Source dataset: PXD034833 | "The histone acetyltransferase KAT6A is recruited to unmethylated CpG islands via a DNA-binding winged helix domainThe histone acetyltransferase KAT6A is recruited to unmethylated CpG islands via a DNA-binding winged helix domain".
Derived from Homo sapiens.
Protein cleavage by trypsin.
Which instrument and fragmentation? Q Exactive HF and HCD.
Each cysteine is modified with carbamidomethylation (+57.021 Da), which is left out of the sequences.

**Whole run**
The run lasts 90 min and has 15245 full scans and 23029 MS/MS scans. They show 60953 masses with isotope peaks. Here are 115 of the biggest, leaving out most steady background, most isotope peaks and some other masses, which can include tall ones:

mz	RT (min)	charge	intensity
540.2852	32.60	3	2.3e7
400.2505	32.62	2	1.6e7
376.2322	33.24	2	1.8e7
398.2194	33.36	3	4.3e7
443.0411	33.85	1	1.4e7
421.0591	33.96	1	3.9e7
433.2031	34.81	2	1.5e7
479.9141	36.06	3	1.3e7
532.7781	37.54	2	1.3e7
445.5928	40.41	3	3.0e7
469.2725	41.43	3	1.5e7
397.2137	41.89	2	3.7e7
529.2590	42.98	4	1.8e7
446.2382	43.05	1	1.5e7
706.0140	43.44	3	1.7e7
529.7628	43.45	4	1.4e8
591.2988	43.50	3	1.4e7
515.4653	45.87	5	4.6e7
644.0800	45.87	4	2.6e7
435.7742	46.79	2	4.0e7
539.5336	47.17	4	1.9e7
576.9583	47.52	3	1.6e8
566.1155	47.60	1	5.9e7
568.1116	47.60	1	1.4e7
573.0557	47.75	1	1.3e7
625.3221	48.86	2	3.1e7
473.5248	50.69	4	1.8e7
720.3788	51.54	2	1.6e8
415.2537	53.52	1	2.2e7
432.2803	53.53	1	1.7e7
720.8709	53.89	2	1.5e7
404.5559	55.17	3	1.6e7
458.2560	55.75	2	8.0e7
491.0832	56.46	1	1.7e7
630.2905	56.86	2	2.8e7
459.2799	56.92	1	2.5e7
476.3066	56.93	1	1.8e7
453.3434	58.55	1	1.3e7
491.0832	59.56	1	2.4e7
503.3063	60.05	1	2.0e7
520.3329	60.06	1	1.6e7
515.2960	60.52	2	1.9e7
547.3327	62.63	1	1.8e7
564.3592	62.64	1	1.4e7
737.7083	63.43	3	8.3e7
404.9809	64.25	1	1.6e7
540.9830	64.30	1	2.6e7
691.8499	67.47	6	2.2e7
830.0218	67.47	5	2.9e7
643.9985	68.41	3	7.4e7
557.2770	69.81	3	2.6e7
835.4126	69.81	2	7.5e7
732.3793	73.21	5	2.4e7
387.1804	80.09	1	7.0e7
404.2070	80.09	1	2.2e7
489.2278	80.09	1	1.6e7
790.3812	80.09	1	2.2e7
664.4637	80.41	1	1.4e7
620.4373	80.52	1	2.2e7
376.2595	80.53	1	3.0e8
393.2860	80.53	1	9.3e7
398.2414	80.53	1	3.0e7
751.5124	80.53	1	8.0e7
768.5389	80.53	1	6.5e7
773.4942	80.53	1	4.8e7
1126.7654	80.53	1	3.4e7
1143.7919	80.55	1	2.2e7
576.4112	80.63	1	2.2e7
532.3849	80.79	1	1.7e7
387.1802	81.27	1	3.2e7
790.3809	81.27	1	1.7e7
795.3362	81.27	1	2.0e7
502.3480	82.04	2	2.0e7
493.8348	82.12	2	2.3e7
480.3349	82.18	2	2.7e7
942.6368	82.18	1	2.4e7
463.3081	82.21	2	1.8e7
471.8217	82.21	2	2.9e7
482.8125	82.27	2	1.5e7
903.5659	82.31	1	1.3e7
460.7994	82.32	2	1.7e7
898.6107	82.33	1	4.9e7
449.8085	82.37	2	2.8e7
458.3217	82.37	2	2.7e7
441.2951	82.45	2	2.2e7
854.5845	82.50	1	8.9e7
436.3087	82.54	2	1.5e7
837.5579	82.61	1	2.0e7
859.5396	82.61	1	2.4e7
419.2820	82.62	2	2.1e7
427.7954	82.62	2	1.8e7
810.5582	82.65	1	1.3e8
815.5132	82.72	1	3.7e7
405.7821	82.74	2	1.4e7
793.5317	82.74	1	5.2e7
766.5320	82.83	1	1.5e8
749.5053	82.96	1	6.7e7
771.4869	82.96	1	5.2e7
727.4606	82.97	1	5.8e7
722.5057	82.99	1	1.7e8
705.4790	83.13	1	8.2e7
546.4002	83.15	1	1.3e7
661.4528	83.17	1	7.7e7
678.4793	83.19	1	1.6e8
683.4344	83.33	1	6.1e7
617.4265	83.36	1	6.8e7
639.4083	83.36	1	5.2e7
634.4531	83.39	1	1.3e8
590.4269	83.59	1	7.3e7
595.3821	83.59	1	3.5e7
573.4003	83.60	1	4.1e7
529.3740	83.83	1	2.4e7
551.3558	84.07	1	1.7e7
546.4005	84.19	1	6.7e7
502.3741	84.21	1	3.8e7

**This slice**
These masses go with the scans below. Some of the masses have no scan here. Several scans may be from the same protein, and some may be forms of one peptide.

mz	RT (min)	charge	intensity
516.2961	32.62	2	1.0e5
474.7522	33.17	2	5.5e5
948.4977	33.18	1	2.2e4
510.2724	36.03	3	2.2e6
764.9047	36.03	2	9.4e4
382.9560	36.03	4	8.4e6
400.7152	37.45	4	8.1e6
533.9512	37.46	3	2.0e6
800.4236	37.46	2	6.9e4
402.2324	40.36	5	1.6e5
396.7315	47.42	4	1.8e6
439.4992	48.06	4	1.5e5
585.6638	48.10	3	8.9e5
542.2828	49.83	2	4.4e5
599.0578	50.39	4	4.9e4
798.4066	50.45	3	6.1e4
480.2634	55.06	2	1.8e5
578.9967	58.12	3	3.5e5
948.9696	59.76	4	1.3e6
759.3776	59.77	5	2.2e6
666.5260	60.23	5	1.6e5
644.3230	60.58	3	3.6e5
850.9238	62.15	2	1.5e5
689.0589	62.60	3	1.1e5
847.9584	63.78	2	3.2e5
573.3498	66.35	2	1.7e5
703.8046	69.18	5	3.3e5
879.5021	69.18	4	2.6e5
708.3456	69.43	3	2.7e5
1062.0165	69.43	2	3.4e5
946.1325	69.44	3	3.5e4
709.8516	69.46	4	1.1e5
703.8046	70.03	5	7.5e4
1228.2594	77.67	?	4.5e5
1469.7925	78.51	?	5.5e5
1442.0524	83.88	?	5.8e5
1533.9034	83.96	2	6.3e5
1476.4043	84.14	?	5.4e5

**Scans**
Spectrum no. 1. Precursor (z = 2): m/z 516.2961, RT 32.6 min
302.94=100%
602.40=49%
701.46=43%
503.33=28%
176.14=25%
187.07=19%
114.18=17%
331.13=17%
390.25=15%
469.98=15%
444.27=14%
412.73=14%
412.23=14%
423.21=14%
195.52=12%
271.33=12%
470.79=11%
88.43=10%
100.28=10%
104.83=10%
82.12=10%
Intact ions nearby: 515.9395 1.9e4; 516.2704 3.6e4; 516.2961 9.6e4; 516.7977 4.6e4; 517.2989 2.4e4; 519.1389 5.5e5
Annotated peaks: 331.13 (b4+), 390.25 (y3+), 444.27 (y8++), 503.33 (y4+), 602.40 (y5+), 701.46 (y6+)
Matches:
1. GSGEVVLSRK, 0.99

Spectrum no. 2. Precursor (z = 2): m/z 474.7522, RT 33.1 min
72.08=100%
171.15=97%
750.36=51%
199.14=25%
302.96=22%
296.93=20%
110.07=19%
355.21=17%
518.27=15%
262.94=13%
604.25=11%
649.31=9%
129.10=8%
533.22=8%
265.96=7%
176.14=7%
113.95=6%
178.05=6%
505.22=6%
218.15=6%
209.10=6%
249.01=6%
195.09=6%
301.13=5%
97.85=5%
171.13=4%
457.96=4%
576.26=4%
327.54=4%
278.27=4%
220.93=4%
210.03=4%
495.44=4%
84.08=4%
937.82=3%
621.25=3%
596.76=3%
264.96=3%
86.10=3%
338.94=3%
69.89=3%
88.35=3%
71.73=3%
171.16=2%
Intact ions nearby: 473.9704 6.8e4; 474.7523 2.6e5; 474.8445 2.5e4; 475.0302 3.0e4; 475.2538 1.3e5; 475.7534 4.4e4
Annotated peaks: 72.08 (imm V), 84.08 (imm K-NH3), 110.07 (imm H), 129.10 (y1-H2O+), 171.15 (a2+), 199.14 (b2+), 209.10 (internal HA), 218.15 (y2+), 301.13 (internal YH), 355.21 (y3+), 518.27 (y4+), 533.22 (internal TMYH), 649.31 (y5+), 750.36 (y6+)
Matches:
1. VVTMYHAK, 0.99

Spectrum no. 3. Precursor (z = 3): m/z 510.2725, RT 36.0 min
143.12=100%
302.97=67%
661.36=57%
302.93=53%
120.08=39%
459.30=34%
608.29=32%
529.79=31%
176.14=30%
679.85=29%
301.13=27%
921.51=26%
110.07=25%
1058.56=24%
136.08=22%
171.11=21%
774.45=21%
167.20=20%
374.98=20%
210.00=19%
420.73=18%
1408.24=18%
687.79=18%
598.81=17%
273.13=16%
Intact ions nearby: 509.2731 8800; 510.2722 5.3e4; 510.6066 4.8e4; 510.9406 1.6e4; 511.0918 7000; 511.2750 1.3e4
Annotated peaks: 110.07 (imm H), 120.08 (imm F), 136.08 (imm Y), 143.12 (a2+), 171.11 (b2+), 301.13 (internal YH), 459.30 (y4+), 529.79 (y9++), 608.29 (b5+), 661.36 (y6+), 679.85 (y11++), 774.45 (y7+), 921.51 (y8+), 1058.56 (y9+)
Matches:
1. AVYHHFISDGVRK, 0.99

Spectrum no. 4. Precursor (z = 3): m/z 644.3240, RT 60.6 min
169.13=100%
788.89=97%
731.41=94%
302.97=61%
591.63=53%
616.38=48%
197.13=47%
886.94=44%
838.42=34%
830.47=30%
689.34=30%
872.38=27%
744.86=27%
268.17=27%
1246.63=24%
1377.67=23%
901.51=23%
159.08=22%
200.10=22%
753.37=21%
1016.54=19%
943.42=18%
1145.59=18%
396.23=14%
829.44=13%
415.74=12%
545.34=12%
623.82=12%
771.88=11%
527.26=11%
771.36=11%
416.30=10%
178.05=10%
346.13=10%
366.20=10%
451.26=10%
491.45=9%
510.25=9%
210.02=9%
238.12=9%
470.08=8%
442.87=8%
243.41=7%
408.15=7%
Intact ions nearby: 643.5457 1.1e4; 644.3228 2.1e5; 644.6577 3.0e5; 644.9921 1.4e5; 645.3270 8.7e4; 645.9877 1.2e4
Annotated peaks: 159.08 (b2+), 169.13 (internal PV-CO), 197.13 (internal PV), 200.10 (internal AQ), 238.12 (b3-H2O+), 268.17 (internal PVA), 346.13 (internal TED), 366.20 (y6++), 396.23 (internal PVAQ), 415.74 (y7++), 416.30 (y3+), 451.26 (y8++), 527.26 (internal PVAQM), 545.34 (y4+), 591.63 (y16+++), 616.38 (y5+), 623.82 (y11++), 689.34 (y12++), 731.41 (y6+), 744.86 (y13-NH3++), 753.37 (y13++), 788.89 (y14++), 830.47 (y7+), 838.42 (y15++), 886.94 (y16++), 901.51 (y8+), 1016.54 (y9+), 1145.59 (y10+), 1246.63 (y11+), 1377.67 (y12+)
Matches:
1. GTPVAQMTEDAVDAERLK, 0.99

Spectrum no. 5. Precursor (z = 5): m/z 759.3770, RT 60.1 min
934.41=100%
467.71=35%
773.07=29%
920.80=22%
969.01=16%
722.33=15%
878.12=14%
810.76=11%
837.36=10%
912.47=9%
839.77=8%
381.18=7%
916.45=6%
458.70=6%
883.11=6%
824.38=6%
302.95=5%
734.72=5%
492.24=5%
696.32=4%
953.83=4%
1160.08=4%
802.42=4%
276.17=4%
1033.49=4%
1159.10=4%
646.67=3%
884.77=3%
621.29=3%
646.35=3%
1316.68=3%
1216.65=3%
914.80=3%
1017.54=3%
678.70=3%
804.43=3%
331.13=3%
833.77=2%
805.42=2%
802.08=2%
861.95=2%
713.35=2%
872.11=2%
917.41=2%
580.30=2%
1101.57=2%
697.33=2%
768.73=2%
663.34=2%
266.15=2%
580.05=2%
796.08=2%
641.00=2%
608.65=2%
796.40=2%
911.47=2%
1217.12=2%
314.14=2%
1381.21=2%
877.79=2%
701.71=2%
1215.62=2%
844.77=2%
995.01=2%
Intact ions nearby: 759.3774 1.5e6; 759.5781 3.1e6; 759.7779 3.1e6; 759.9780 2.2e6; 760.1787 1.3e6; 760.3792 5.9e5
Annotated peaks: 266.15 (internal PPA), 276.17 (y2+), 314.14 (internal PDT), 331.13 (internal SDQ), 381.18 (internal PPAD), 458.70 (y8-H2O++), 467.71 (y8++), 492.24 (y4+), 608.65 (b16+++), 621.29 (y5+), 646.35 (b17+++), 678.70 (b18+++), 722.33 (y6+), 734.72 (b20+++), 773.07 (b21+++), 810.76 (b22+++), 837.36 (y7+), 839.77 (b23+++), 878.12 (b24+++), 912.47 (b16++), 920.80 (b25+++), 934.41 (y8+), 953.83 (b26+++), 969.01 (b17++), 1017.54 (b18++), 1033.49 (y9+), 1101.57 (b20++), 1159.10 (b21++), 1215.62 (b22++), 1316.68 (b24++)
Matches:
1. TLDPERLGREGVQKEDIPPADLSDQVPDTESETR, 0.90

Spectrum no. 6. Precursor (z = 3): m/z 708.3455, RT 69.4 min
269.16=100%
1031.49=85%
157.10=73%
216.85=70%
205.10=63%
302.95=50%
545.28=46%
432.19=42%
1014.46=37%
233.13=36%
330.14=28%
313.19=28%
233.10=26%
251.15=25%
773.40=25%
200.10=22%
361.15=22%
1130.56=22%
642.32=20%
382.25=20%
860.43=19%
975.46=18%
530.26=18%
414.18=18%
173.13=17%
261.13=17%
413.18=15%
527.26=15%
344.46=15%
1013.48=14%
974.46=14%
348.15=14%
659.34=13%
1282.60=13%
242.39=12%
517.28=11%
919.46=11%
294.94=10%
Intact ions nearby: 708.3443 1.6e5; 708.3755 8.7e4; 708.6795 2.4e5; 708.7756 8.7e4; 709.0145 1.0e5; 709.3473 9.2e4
Annotated peaks: 157.10 (internal VG), 200.10 (internal QA), 205.10 (a2+), 233.10 (b2+), 233.13 (internal PY-CO), 251.15 (y2-H2O+), 261.13 (internal PY), 269.16 (y2+), 313.19 (internal QAL), 361.15 (b3+), 382.25 (y3+), 414.18 (b4-H2O+), 432.19 (b4+), 527.26 (b5-H2O+), 545.28 (b5+), 773.40 (y6+), 860.43 (y7+), 974.46 (y8+), 975.46 (b9-H2O+), 1013.48 (y9-H2O+), 1014.46 (y9-NH3+), 1031.49 (y9+), 1130.56 (y10+)
Matches:
1. TMQALPYSTVGNSNNYLHL, 0.99

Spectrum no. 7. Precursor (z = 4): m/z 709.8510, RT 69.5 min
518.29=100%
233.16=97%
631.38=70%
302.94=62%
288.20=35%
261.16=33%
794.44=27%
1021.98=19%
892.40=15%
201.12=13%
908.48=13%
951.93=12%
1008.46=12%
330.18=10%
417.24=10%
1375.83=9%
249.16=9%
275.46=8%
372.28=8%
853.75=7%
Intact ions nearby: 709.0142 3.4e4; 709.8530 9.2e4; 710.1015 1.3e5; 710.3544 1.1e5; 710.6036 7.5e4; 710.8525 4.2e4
Annotated peaks: 201.12 (internal IS), 233.16 (a2+), 261.16 (b2+), 288.20 (y2+), 330.18 (b3-H2O+), 417.24 (y3+), 518.29 (b5+), 631.38 (y5+), 794.44 (y6+), 908.48 (y7+), 1021.98 (b17++)
Matches:
1. FISLGEACKKVFLDCCNYITELR, 0.90

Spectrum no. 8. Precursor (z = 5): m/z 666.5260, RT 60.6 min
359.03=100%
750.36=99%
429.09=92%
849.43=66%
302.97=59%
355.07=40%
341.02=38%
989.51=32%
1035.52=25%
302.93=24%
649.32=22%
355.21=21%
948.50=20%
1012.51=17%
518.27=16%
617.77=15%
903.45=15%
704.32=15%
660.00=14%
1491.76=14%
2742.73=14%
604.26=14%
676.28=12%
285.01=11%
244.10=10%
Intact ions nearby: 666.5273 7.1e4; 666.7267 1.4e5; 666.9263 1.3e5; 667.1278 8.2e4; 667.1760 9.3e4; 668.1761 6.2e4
Against scan 2, the neutral mass is about 2380.10 Da heavier. Shared peaks include scan 2's y3+, y4+, y5+ and y6+.
Annotated peaks: 244.10 (internal EN), 355.21 (y3+), 518.27 (y4+), 617.77 (b11-H2O++), 649.32 (y5+), 660.00 (y19+++), 704.32 (b6+), 750.36 (y6+), 849.43 (y7+), 903.45 (y17++), 948.50 (y8+), 989.51 (y19++), 1035.52 (y9+), 1491.76 (y14+)
Matches:
1. SEETKENEGFTVTAEGKGQGTLSVVTMYHAK, 0.90

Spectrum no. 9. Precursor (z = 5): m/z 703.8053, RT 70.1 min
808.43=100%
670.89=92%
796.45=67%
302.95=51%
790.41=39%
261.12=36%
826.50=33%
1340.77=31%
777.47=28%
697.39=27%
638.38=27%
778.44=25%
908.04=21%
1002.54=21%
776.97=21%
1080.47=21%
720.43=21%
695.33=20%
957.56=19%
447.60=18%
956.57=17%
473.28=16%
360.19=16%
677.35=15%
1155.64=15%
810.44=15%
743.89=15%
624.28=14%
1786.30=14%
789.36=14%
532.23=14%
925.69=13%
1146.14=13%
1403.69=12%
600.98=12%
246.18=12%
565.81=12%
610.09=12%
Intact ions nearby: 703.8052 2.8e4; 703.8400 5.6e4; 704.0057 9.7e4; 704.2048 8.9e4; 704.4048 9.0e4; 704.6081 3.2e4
Annotated peaks: 246.18 (y2+), 261.12 (internal PY), 360.19 (internal VPY), 447.60 (y12+++), 473.28 (internal PYVI), 565.81 (b10++), 670.89 (y12++), 677.35 (b6-H2O+), 695.33 (b6+), 720.43 (y13++), 743.89 (b14-H2O++), 776.97 (y14++), 777.47 (y14++ isotope), 790.41 (b7-H2O+), 808.43 (b7+), 826.50 (y15++), 908.04 (y16++), 956.57 (y17++), 1002.54 (b9+), 1340.77 (y12+)
Matches:
1. HQQTVTIPPKSSLSVPYVIVPLKTGLQEVEVK, 0.90

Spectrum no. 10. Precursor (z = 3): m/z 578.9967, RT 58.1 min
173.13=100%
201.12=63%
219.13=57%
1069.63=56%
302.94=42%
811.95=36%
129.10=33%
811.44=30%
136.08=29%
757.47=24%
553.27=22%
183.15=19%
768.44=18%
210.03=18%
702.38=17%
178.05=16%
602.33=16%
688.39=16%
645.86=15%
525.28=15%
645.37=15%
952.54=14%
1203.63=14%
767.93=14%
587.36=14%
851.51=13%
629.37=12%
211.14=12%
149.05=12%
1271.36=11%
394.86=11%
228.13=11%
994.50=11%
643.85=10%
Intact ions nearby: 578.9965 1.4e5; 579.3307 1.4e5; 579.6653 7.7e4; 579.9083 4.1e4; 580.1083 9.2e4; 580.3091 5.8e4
Annotated peaks: 173.13 (a2+), 183.15 (internal PL-CO), 201.12 (b2+), 211.14 (internal PL), 219.13 (y2+), 228.13 (internal IN), 602.33 (b11++), 629.37 (y6+), 645.37 (y12-H2O++), 645.86 (y12-NH3++), 702.38 (b13++), 757.47 (y7+), 767.93 (y14++), 768.44 (y14++ isotope), 811.44 (y15++), 811.95 (y15++ isotope), 1069.63 (y10+), 1203.63 (b11+)
Matches:
1. LSINTHPSQKPLSITV, 0.99

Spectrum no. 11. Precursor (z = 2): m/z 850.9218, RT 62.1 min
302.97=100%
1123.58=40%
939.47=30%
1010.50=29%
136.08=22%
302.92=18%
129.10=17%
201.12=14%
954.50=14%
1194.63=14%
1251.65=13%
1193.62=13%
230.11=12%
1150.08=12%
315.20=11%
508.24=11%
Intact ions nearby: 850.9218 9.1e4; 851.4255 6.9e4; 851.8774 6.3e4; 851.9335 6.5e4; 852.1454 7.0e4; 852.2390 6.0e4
Annotated peaks: 136.08 (imm Y), 230.11 (internal TQ), 508.24 (y5+), 939.47 (y8+), 1010.50 (y9+), 1123.58 (y10+), 1193.62 (b10+), 1251.65 (y11+)
Matches:
1. GYTQQLAFRQPSSAF, 0.90

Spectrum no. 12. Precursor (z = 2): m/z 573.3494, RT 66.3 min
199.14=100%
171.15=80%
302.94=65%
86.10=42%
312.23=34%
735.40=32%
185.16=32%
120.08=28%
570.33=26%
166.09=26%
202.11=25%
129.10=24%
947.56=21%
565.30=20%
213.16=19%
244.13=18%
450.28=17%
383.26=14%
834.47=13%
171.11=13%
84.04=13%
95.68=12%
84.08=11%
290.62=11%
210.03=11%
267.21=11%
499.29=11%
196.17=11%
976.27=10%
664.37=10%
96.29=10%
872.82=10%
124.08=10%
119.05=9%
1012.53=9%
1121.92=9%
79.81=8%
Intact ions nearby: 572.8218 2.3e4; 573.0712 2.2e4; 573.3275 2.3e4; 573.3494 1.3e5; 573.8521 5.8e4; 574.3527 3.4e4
Annotated peaks: 84.08 (imm K-NH3), 86.10 (imm L/I), 120.08 (imm F), 166.09 (y1+), 171.11 (internal VA), 171.15 (a2+), 185.16 (internal VL-CO), 199.14 (b2+), 213.16 (internal VL), 244.13 (internal DK), 312.23 (b3+), 383.26 (internal VLVA), 450.28 (y4+), 565.30 (y5+), 664.37 (y6+), 735.40 (y7+), 834.47 (y8+), 947.56 (y9+)
Matches:
1. VVLVAVDKGVF, 0.99

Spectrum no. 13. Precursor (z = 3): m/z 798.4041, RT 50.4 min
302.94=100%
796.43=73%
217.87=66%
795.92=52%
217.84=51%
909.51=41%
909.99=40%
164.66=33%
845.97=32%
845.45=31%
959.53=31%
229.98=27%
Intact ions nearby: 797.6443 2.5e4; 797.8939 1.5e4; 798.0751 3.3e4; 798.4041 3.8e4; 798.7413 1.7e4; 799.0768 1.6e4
Annotated peaks: 795.92 (y13++), 845.45 (y14++), 909.99 (y15++), 959.53 (y16++)
Matches:
1. SGSDEVQ[+0.9840]VGQQRTFISPIKCR, 0.20
2. SGSDEVQVGQQ[+0.9840]RTFISPIKCR, 0.15
3. SGSDEVQVGQ[+0.9840]QRTFISPIKCR, 0.15
4. SGSDEVQVGQQRTFISPIKCR via the M+1 peak, 0.05

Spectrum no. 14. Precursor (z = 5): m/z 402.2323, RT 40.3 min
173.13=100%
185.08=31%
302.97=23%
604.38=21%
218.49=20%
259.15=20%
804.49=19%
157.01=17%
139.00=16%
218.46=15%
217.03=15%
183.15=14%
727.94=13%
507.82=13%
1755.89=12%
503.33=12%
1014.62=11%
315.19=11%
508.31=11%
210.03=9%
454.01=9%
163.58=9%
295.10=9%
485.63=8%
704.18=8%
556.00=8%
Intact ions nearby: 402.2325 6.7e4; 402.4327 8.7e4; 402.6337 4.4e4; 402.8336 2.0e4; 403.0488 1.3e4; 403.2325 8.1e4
Annotated peaks: 173.13 (a2+), 485.63 (y13+++), 503.33 (y4+), 507.82 (y9++), 604.38 (y5+), 727.94 (y13++), 804.49 (y7+)
Matches:
1. SINTHPSQKPLSITVRTK, 0.90

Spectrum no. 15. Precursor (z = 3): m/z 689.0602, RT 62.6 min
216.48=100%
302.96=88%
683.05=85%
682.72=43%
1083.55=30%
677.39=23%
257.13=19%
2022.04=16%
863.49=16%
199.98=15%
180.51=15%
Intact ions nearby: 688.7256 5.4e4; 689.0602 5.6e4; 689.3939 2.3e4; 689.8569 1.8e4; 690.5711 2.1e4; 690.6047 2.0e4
Annotated peaks: 257.13 (b3+), 682.72 (precursor-H2O+++), 683.05 (precursor-NH3+++), 863.49 (y7+), 1083.55 (y9+)
Matches:
1. QGALELIKKGYTQQLAFR via the M+1 peak, 0.60

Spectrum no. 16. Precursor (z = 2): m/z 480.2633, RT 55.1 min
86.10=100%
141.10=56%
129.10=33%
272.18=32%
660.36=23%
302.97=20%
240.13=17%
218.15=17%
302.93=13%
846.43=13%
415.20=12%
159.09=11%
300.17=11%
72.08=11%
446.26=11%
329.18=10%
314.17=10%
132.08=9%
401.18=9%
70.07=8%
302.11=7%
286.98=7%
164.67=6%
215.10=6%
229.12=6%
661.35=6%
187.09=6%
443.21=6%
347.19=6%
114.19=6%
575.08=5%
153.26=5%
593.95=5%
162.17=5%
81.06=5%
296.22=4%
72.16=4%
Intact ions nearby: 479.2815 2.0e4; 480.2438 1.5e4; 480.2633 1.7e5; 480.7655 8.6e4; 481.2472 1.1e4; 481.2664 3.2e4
Annotated peaks: 72.08 (imm V), 86.10 (imm L/I), 159.09 (imm W), 215.10 (internal DV), 218.15 (y2+), 229.12 (internal VE), 272.18 (a2+), 300.17 (b2+), 302.11 (internal WD), 314.17 (internal DVV), 329.18 (y3-H2O+), 347.19 (y3+), 415.20 (b3+), 443.21 (internal DVVE), 446.26 (y4+), 660.36 (y6+), 846.43 (y7+)
Matches:
1. IWDVVEKA, 0.99

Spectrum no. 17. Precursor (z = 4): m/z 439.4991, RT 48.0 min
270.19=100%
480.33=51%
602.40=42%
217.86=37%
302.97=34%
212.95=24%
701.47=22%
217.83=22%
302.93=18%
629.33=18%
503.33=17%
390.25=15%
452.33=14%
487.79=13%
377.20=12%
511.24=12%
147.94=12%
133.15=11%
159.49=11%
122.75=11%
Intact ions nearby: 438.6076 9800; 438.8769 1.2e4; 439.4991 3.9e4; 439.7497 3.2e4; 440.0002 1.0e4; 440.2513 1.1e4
Relative to scan 1, the neutral mass is about 723.39 Da heavier. Shared peaks include scan 1's y3+, y4+, y5+ and y6+.
Annotated peaks: 270.19 (b2+), 390.25 (y3+), 452.33 (a4+), 480.33 (b4+), 487.79 (y9++), 503.33 (y4+), 602.40 (y5+), 629.33 (y12-H2O++), 701.47 (y6+)
Matches:
1. RIPIEDGSGEVVLSRK, 0.90

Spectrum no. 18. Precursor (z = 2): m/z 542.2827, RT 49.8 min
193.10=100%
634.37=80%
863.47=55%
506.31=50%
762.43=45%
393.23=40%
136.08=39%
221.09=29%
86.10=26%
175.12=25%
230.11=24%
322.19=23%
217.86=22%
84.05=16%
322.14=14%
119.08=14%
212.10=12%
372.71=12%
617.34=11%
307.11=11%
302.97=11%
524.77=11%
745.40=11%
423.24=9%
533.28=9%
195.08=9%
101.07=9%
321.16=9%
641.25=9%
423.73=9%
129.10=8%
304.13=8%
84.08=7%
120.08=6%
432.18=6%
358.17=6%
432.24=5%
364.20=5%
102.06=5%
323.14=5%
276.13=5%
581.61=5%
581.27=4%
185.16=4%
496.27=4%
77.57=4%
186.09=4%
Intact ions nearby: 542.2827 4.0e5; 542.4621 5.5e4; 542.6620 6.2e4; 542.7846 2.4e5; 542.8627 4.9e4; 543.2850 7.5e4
Against scan 11, this peptide measures about 617.28 Da lighter. Shifted by that mass: scan 11's y8+ to 322.19 (y2+ here), y9+ to 393.23 (y3+ here), y10+ to 506.31 (y4+ here), y11+ to 634.37 (y5+ here).
Annotated peaks: 84.05 (imm Q-NH3), 86.10 (imm L/I), 101.07 (imm Q), 120.08 (imm F), 136.08 (imm Y), 175.12 (y1+), 193.10 (a2+), 212.10 (internal TQ-H2O), 221.09 (b2+), 230.11 (internal TQ), 304.13 (b3-H2O+), 322.14 (b3+), 322.19 (y2+), 358.17 (internal TQQ), 393.23 (y3+), 423.24 (y7-H2O++), 423.73 (y7-NH3++), 432.18 (b4-H2O+), 432.24 (y7++), 506.31 (y4+), 533.28 (precursor-H2O++), 617.34 (y5-NH3+), 634.37 (y5+), 745.40 (y6-NH3+), 762.43 (y6+), 863.47 (y7+)
Matches:
1. GYTQQLAFR, 0.99

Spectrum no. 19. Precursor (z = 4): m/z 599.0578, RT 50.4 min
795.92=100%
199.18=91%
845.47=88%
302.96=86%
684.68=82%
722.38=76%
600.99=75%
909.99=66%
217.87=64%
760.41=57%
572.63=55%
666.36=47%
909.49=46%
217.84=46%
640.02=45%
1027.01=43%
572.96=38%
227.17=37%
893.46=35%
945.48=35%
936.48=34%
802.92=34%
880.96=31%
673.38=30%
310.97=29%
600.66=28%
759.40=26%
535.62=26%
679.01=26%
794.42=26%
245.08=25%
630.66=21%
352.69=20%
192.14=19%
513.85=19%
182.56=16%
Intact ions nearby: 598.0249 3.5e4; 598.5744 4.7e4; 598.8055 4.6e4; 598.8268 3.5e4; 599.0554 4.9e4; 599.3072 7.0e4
Annotated peaks: 673.38 (y5+), 760.41 (y6+), 795.92 (y13++), 845.47 (y14++), 909.49 (y15++), 909.99 (y15++ isotope)
Matches:
1. SGSDEVQVGQQRTFISPIKCR via the M+1 peak, 0.90

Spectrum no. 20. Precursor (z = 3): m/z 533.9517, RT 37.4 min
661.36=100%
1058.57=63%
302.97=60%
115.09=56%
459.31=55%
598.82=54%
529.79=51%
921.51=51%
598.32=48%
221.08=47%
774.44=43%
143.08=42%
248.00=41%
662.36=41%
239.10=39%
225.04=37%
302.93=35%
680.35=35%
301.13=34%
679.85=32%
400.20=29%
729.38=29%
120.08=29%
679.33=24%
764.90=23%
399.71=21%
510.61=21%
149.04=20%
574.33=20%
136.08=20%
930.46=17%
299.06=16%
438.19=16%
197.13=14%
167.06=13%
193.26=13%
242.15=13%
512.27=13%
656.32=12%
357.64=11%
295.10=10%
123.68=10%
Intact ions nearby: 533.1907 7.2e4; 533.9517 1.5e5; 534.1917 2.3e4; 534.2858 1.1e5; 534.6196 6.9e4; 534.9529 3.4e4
Against scan 3, the neutral mass is about 71.04 Da heavier. Recurring here: that scan's y4+, y6+, y7+, y8+, y9+, y9++ and y11++. Shifted by that mass: scan 3's b2+ to 242.15 (b3+ here), b5+ to 679.33 (b6+ here).
Annotated peaks: 115.09 (a2+), 120.08 (imm F), 136.08 (imm Y), 143.08 (b2+), 242.15 (b3+), 301.13 (internal YH), 400.20 (internal VYH), 438.19 (internal YHH), 459.31 (y4+), 529.79 (y9++), 574.33 (y5+), 598.32 (y10++), 598.82 (y10++ isotope), 661.36 (y6+), 679.33 (b6+), 679.85 (y11++), 680.35 (y11++ isotope), 729.38 (y12++), 764.90 (y13++), 774.44 (y7+), 921.51 (y8+), 1058.57 (y9+)
Matches:
1. AAVYHHFISDGVRK, 0.99

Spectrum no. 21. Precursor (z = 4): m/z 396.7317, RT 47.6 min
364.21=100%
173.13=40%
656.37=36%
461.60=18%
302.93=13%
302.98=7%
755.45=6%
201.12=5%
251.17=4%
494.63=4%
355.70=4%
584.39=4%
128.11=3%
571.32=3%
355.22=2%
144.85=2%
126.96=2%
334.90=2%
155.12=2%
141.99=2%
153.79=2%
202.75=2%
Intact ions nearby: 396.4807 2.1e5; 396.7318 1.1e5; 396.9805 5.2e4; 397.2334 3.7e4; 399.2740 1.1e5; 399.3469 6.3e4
Annotated peaks: 173.13 (a2+), 201.12 (b2+), 251.17 (y4++), 355.22 (y6-H2O++), 355.70 (y6-NH3++), 364.21 (y6++), 461.60 (y12+++), 494.63 (y13+++), 656.37 (y11++)
Matches:
1. TVAVRTLDPERLGR via the M+1 peak, 0.80

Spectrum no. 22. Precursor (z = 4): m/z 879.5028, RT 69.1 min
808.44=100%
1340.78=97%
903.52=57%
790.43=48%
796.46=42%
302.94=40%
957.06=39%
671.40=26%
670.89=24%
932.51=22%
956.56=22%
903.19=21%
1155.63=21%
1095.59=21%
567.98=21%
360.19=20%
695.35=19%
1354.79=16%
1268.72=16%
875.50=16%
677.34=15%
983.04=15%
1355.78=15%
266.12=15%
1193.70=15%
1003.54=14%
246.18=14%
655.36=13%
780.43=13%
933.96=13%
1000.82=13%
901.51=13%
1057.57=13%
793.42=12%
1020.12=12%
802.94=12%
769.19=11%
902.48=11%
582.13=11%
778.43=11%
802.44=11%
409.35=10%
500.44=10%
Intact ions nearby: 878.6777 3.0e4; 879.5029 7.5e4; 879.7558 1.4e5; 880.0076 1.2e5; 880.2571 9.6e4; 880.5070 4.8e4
Same neutral mass as scan 9, at another charge. The peaks in common include that scan's b6+, b7+, y2+, y12+, y12++ and y17++.
Annotated peaks: 246.18 (y2+), 266.12 (b2+), 360.19 (internal VPY), 670.89 (y12++), 671.40 (y12++ isotope), 677.34 (b6-H2O+), 695.35 (b6+), 780.43 (a7+), 790.43 (b7-H2O+), 802.44 (b15++), 802.94 (b15++ isotope), 808.44 (b7+), 901.51 (y8+), 903.19 (y25+++), 903.52 (y25+++ isotope), 932.51 (b17++), 956.56 (y17++), 957.06 (y17++ isotope), 1340.78 (y12+)
Matches:
1. HQQTVTIPPKSSLSVPYVIVPLKTGLQEVEVK, 0.90

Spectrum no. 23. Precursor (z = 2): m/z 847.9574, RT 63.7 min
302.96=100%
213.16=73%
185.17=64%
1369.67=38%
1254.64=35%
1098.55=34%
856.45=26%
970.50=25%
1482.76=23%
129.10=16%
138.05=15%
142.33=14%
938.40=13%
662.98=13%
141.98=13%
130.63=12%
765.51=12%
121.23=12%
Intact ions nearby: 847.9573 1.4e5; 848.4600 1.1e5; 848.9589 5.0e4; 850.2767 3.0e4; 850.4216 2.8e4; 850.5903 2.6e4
Annotated peaks: 185.17 (a2+), 213.16 (b2+), 856.45 (y8+), 970.50 (y9+), 1098.55 (y10+), 1254.64 (y12+), 1369.67 (y13+), 1482.76 (y14+)
Matches:
1. VLLDGVQNPRAEDLVG, 0.90

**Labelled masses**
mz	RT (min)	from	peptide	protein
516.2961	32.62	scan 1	GSGEVVLSRK	C3
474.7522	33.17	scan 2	VVTMYHAK	C3
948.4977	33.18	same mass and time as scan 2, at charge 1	VVTMYHAK	C3
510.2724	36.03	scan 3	AVYHHFISDGVRK	C3
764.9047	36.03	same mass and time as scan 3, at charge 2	AVYHHFISDGVRK	C3
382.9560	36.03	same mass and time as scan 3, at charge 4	AVYHHFISDGVRK	C3
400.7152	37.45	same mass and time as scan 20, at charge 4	AAVYHHFISDGVRK	C3
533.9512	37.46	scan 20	AAVYHHFISDGVRK	C3
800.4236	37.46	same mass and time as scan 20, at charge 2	AAVYHHFISDGVRK	C3
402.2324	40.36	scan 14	SINTHPSQKPLSITVRTK	C3
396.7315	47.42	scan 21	TVAVRTLDPERLGR via the M+1 peak (uncertain)	C3, if the peptide is right
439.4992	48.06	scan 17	RIPIEDGSGEVVLSRK	C3
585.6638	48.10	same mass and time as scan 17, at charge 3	RIPIEDGSGEVVLSRK	C3
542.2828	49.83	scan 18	GYTQQLAFR	C3
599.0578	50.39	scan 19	SGSDEVQVGQQRTFISPIKCR via the M+1 peak	C3
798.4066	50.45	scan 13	SGSDEVQ[+0.9840]VGQQRTFISPIKCR (only a guess)	C3, if the peptide is right
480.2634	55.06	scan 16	IWDVVEKA	C3
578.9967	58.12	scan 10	LSINTHPSQKPLSITV	C3
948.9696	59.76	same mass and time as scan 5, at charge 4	TLDPERLGREGVQKEDIPPADLSDQVPDTESETR	C3
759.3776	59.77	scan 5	TLDPERLGREGVQKEDIPPADLSDQVPDTESETR	C3
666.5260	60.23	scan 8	SEETKENEGFTVTAEGKGQGTLSVVTMYHAK	C3
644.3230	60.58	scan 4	GTPVAQMTEDAVDAERLK	C3
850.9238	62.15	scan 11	GYTQQLAFRQPSSAF	C3
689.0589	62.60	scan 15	QGALELIKKGYTQQLAFR via the M+1 peak (uncertain)	C3, if the peptide is right
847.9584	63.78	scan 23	VLLDGVQNPRAEDLVG	C3
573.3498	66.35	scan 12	VVLVAVDKGVF	C3
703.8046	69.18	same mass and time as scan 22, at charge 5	HQQTVTIPPKSSLSVPYVIVPLKTGLQEVEVK	C3
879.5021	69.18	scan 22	HQQTVTIPPKSSLSVPYVIVPLKTGLQEVEVK	C3
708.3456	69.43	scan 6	TMQALPYSTVGNSNNYLHL	C3
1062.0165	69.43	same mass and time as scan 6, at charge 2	TMQALPYSTVGNSNNYLHL	C3
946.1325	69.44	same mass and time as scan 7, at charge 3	FISLGEACKKVFLDCCNYITELR	C3
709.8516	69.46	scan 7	FISLGEACKKVFLDCCNYITELR	C3
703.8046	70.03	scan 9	HQQTVTIPPKSSLSVPYVIVPLKTGLQEVEVK	C3
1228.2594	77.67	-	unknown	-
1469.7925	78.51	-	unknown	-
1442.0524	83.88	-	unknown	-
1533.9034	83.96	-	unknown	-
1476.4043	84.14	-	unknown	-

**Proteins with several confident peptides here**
- Scans 1, 2, 3, 4, 5, 6, 7, 8, 9, 10, 11, 12, 14, 16, 17, 18, 19, 20, 22 and 23: 19 peptides of Complement C3 (C3, P01024). These scans cover residues 290-321, 409-427, 440-458, 593-603, 616-623, 713-735, 882-927, 946-979, 984-1001, 1052-1066, 1321-1351 and 1571-1591 of its 1663 residues. Scans 13, 15 and 21 may belong here too.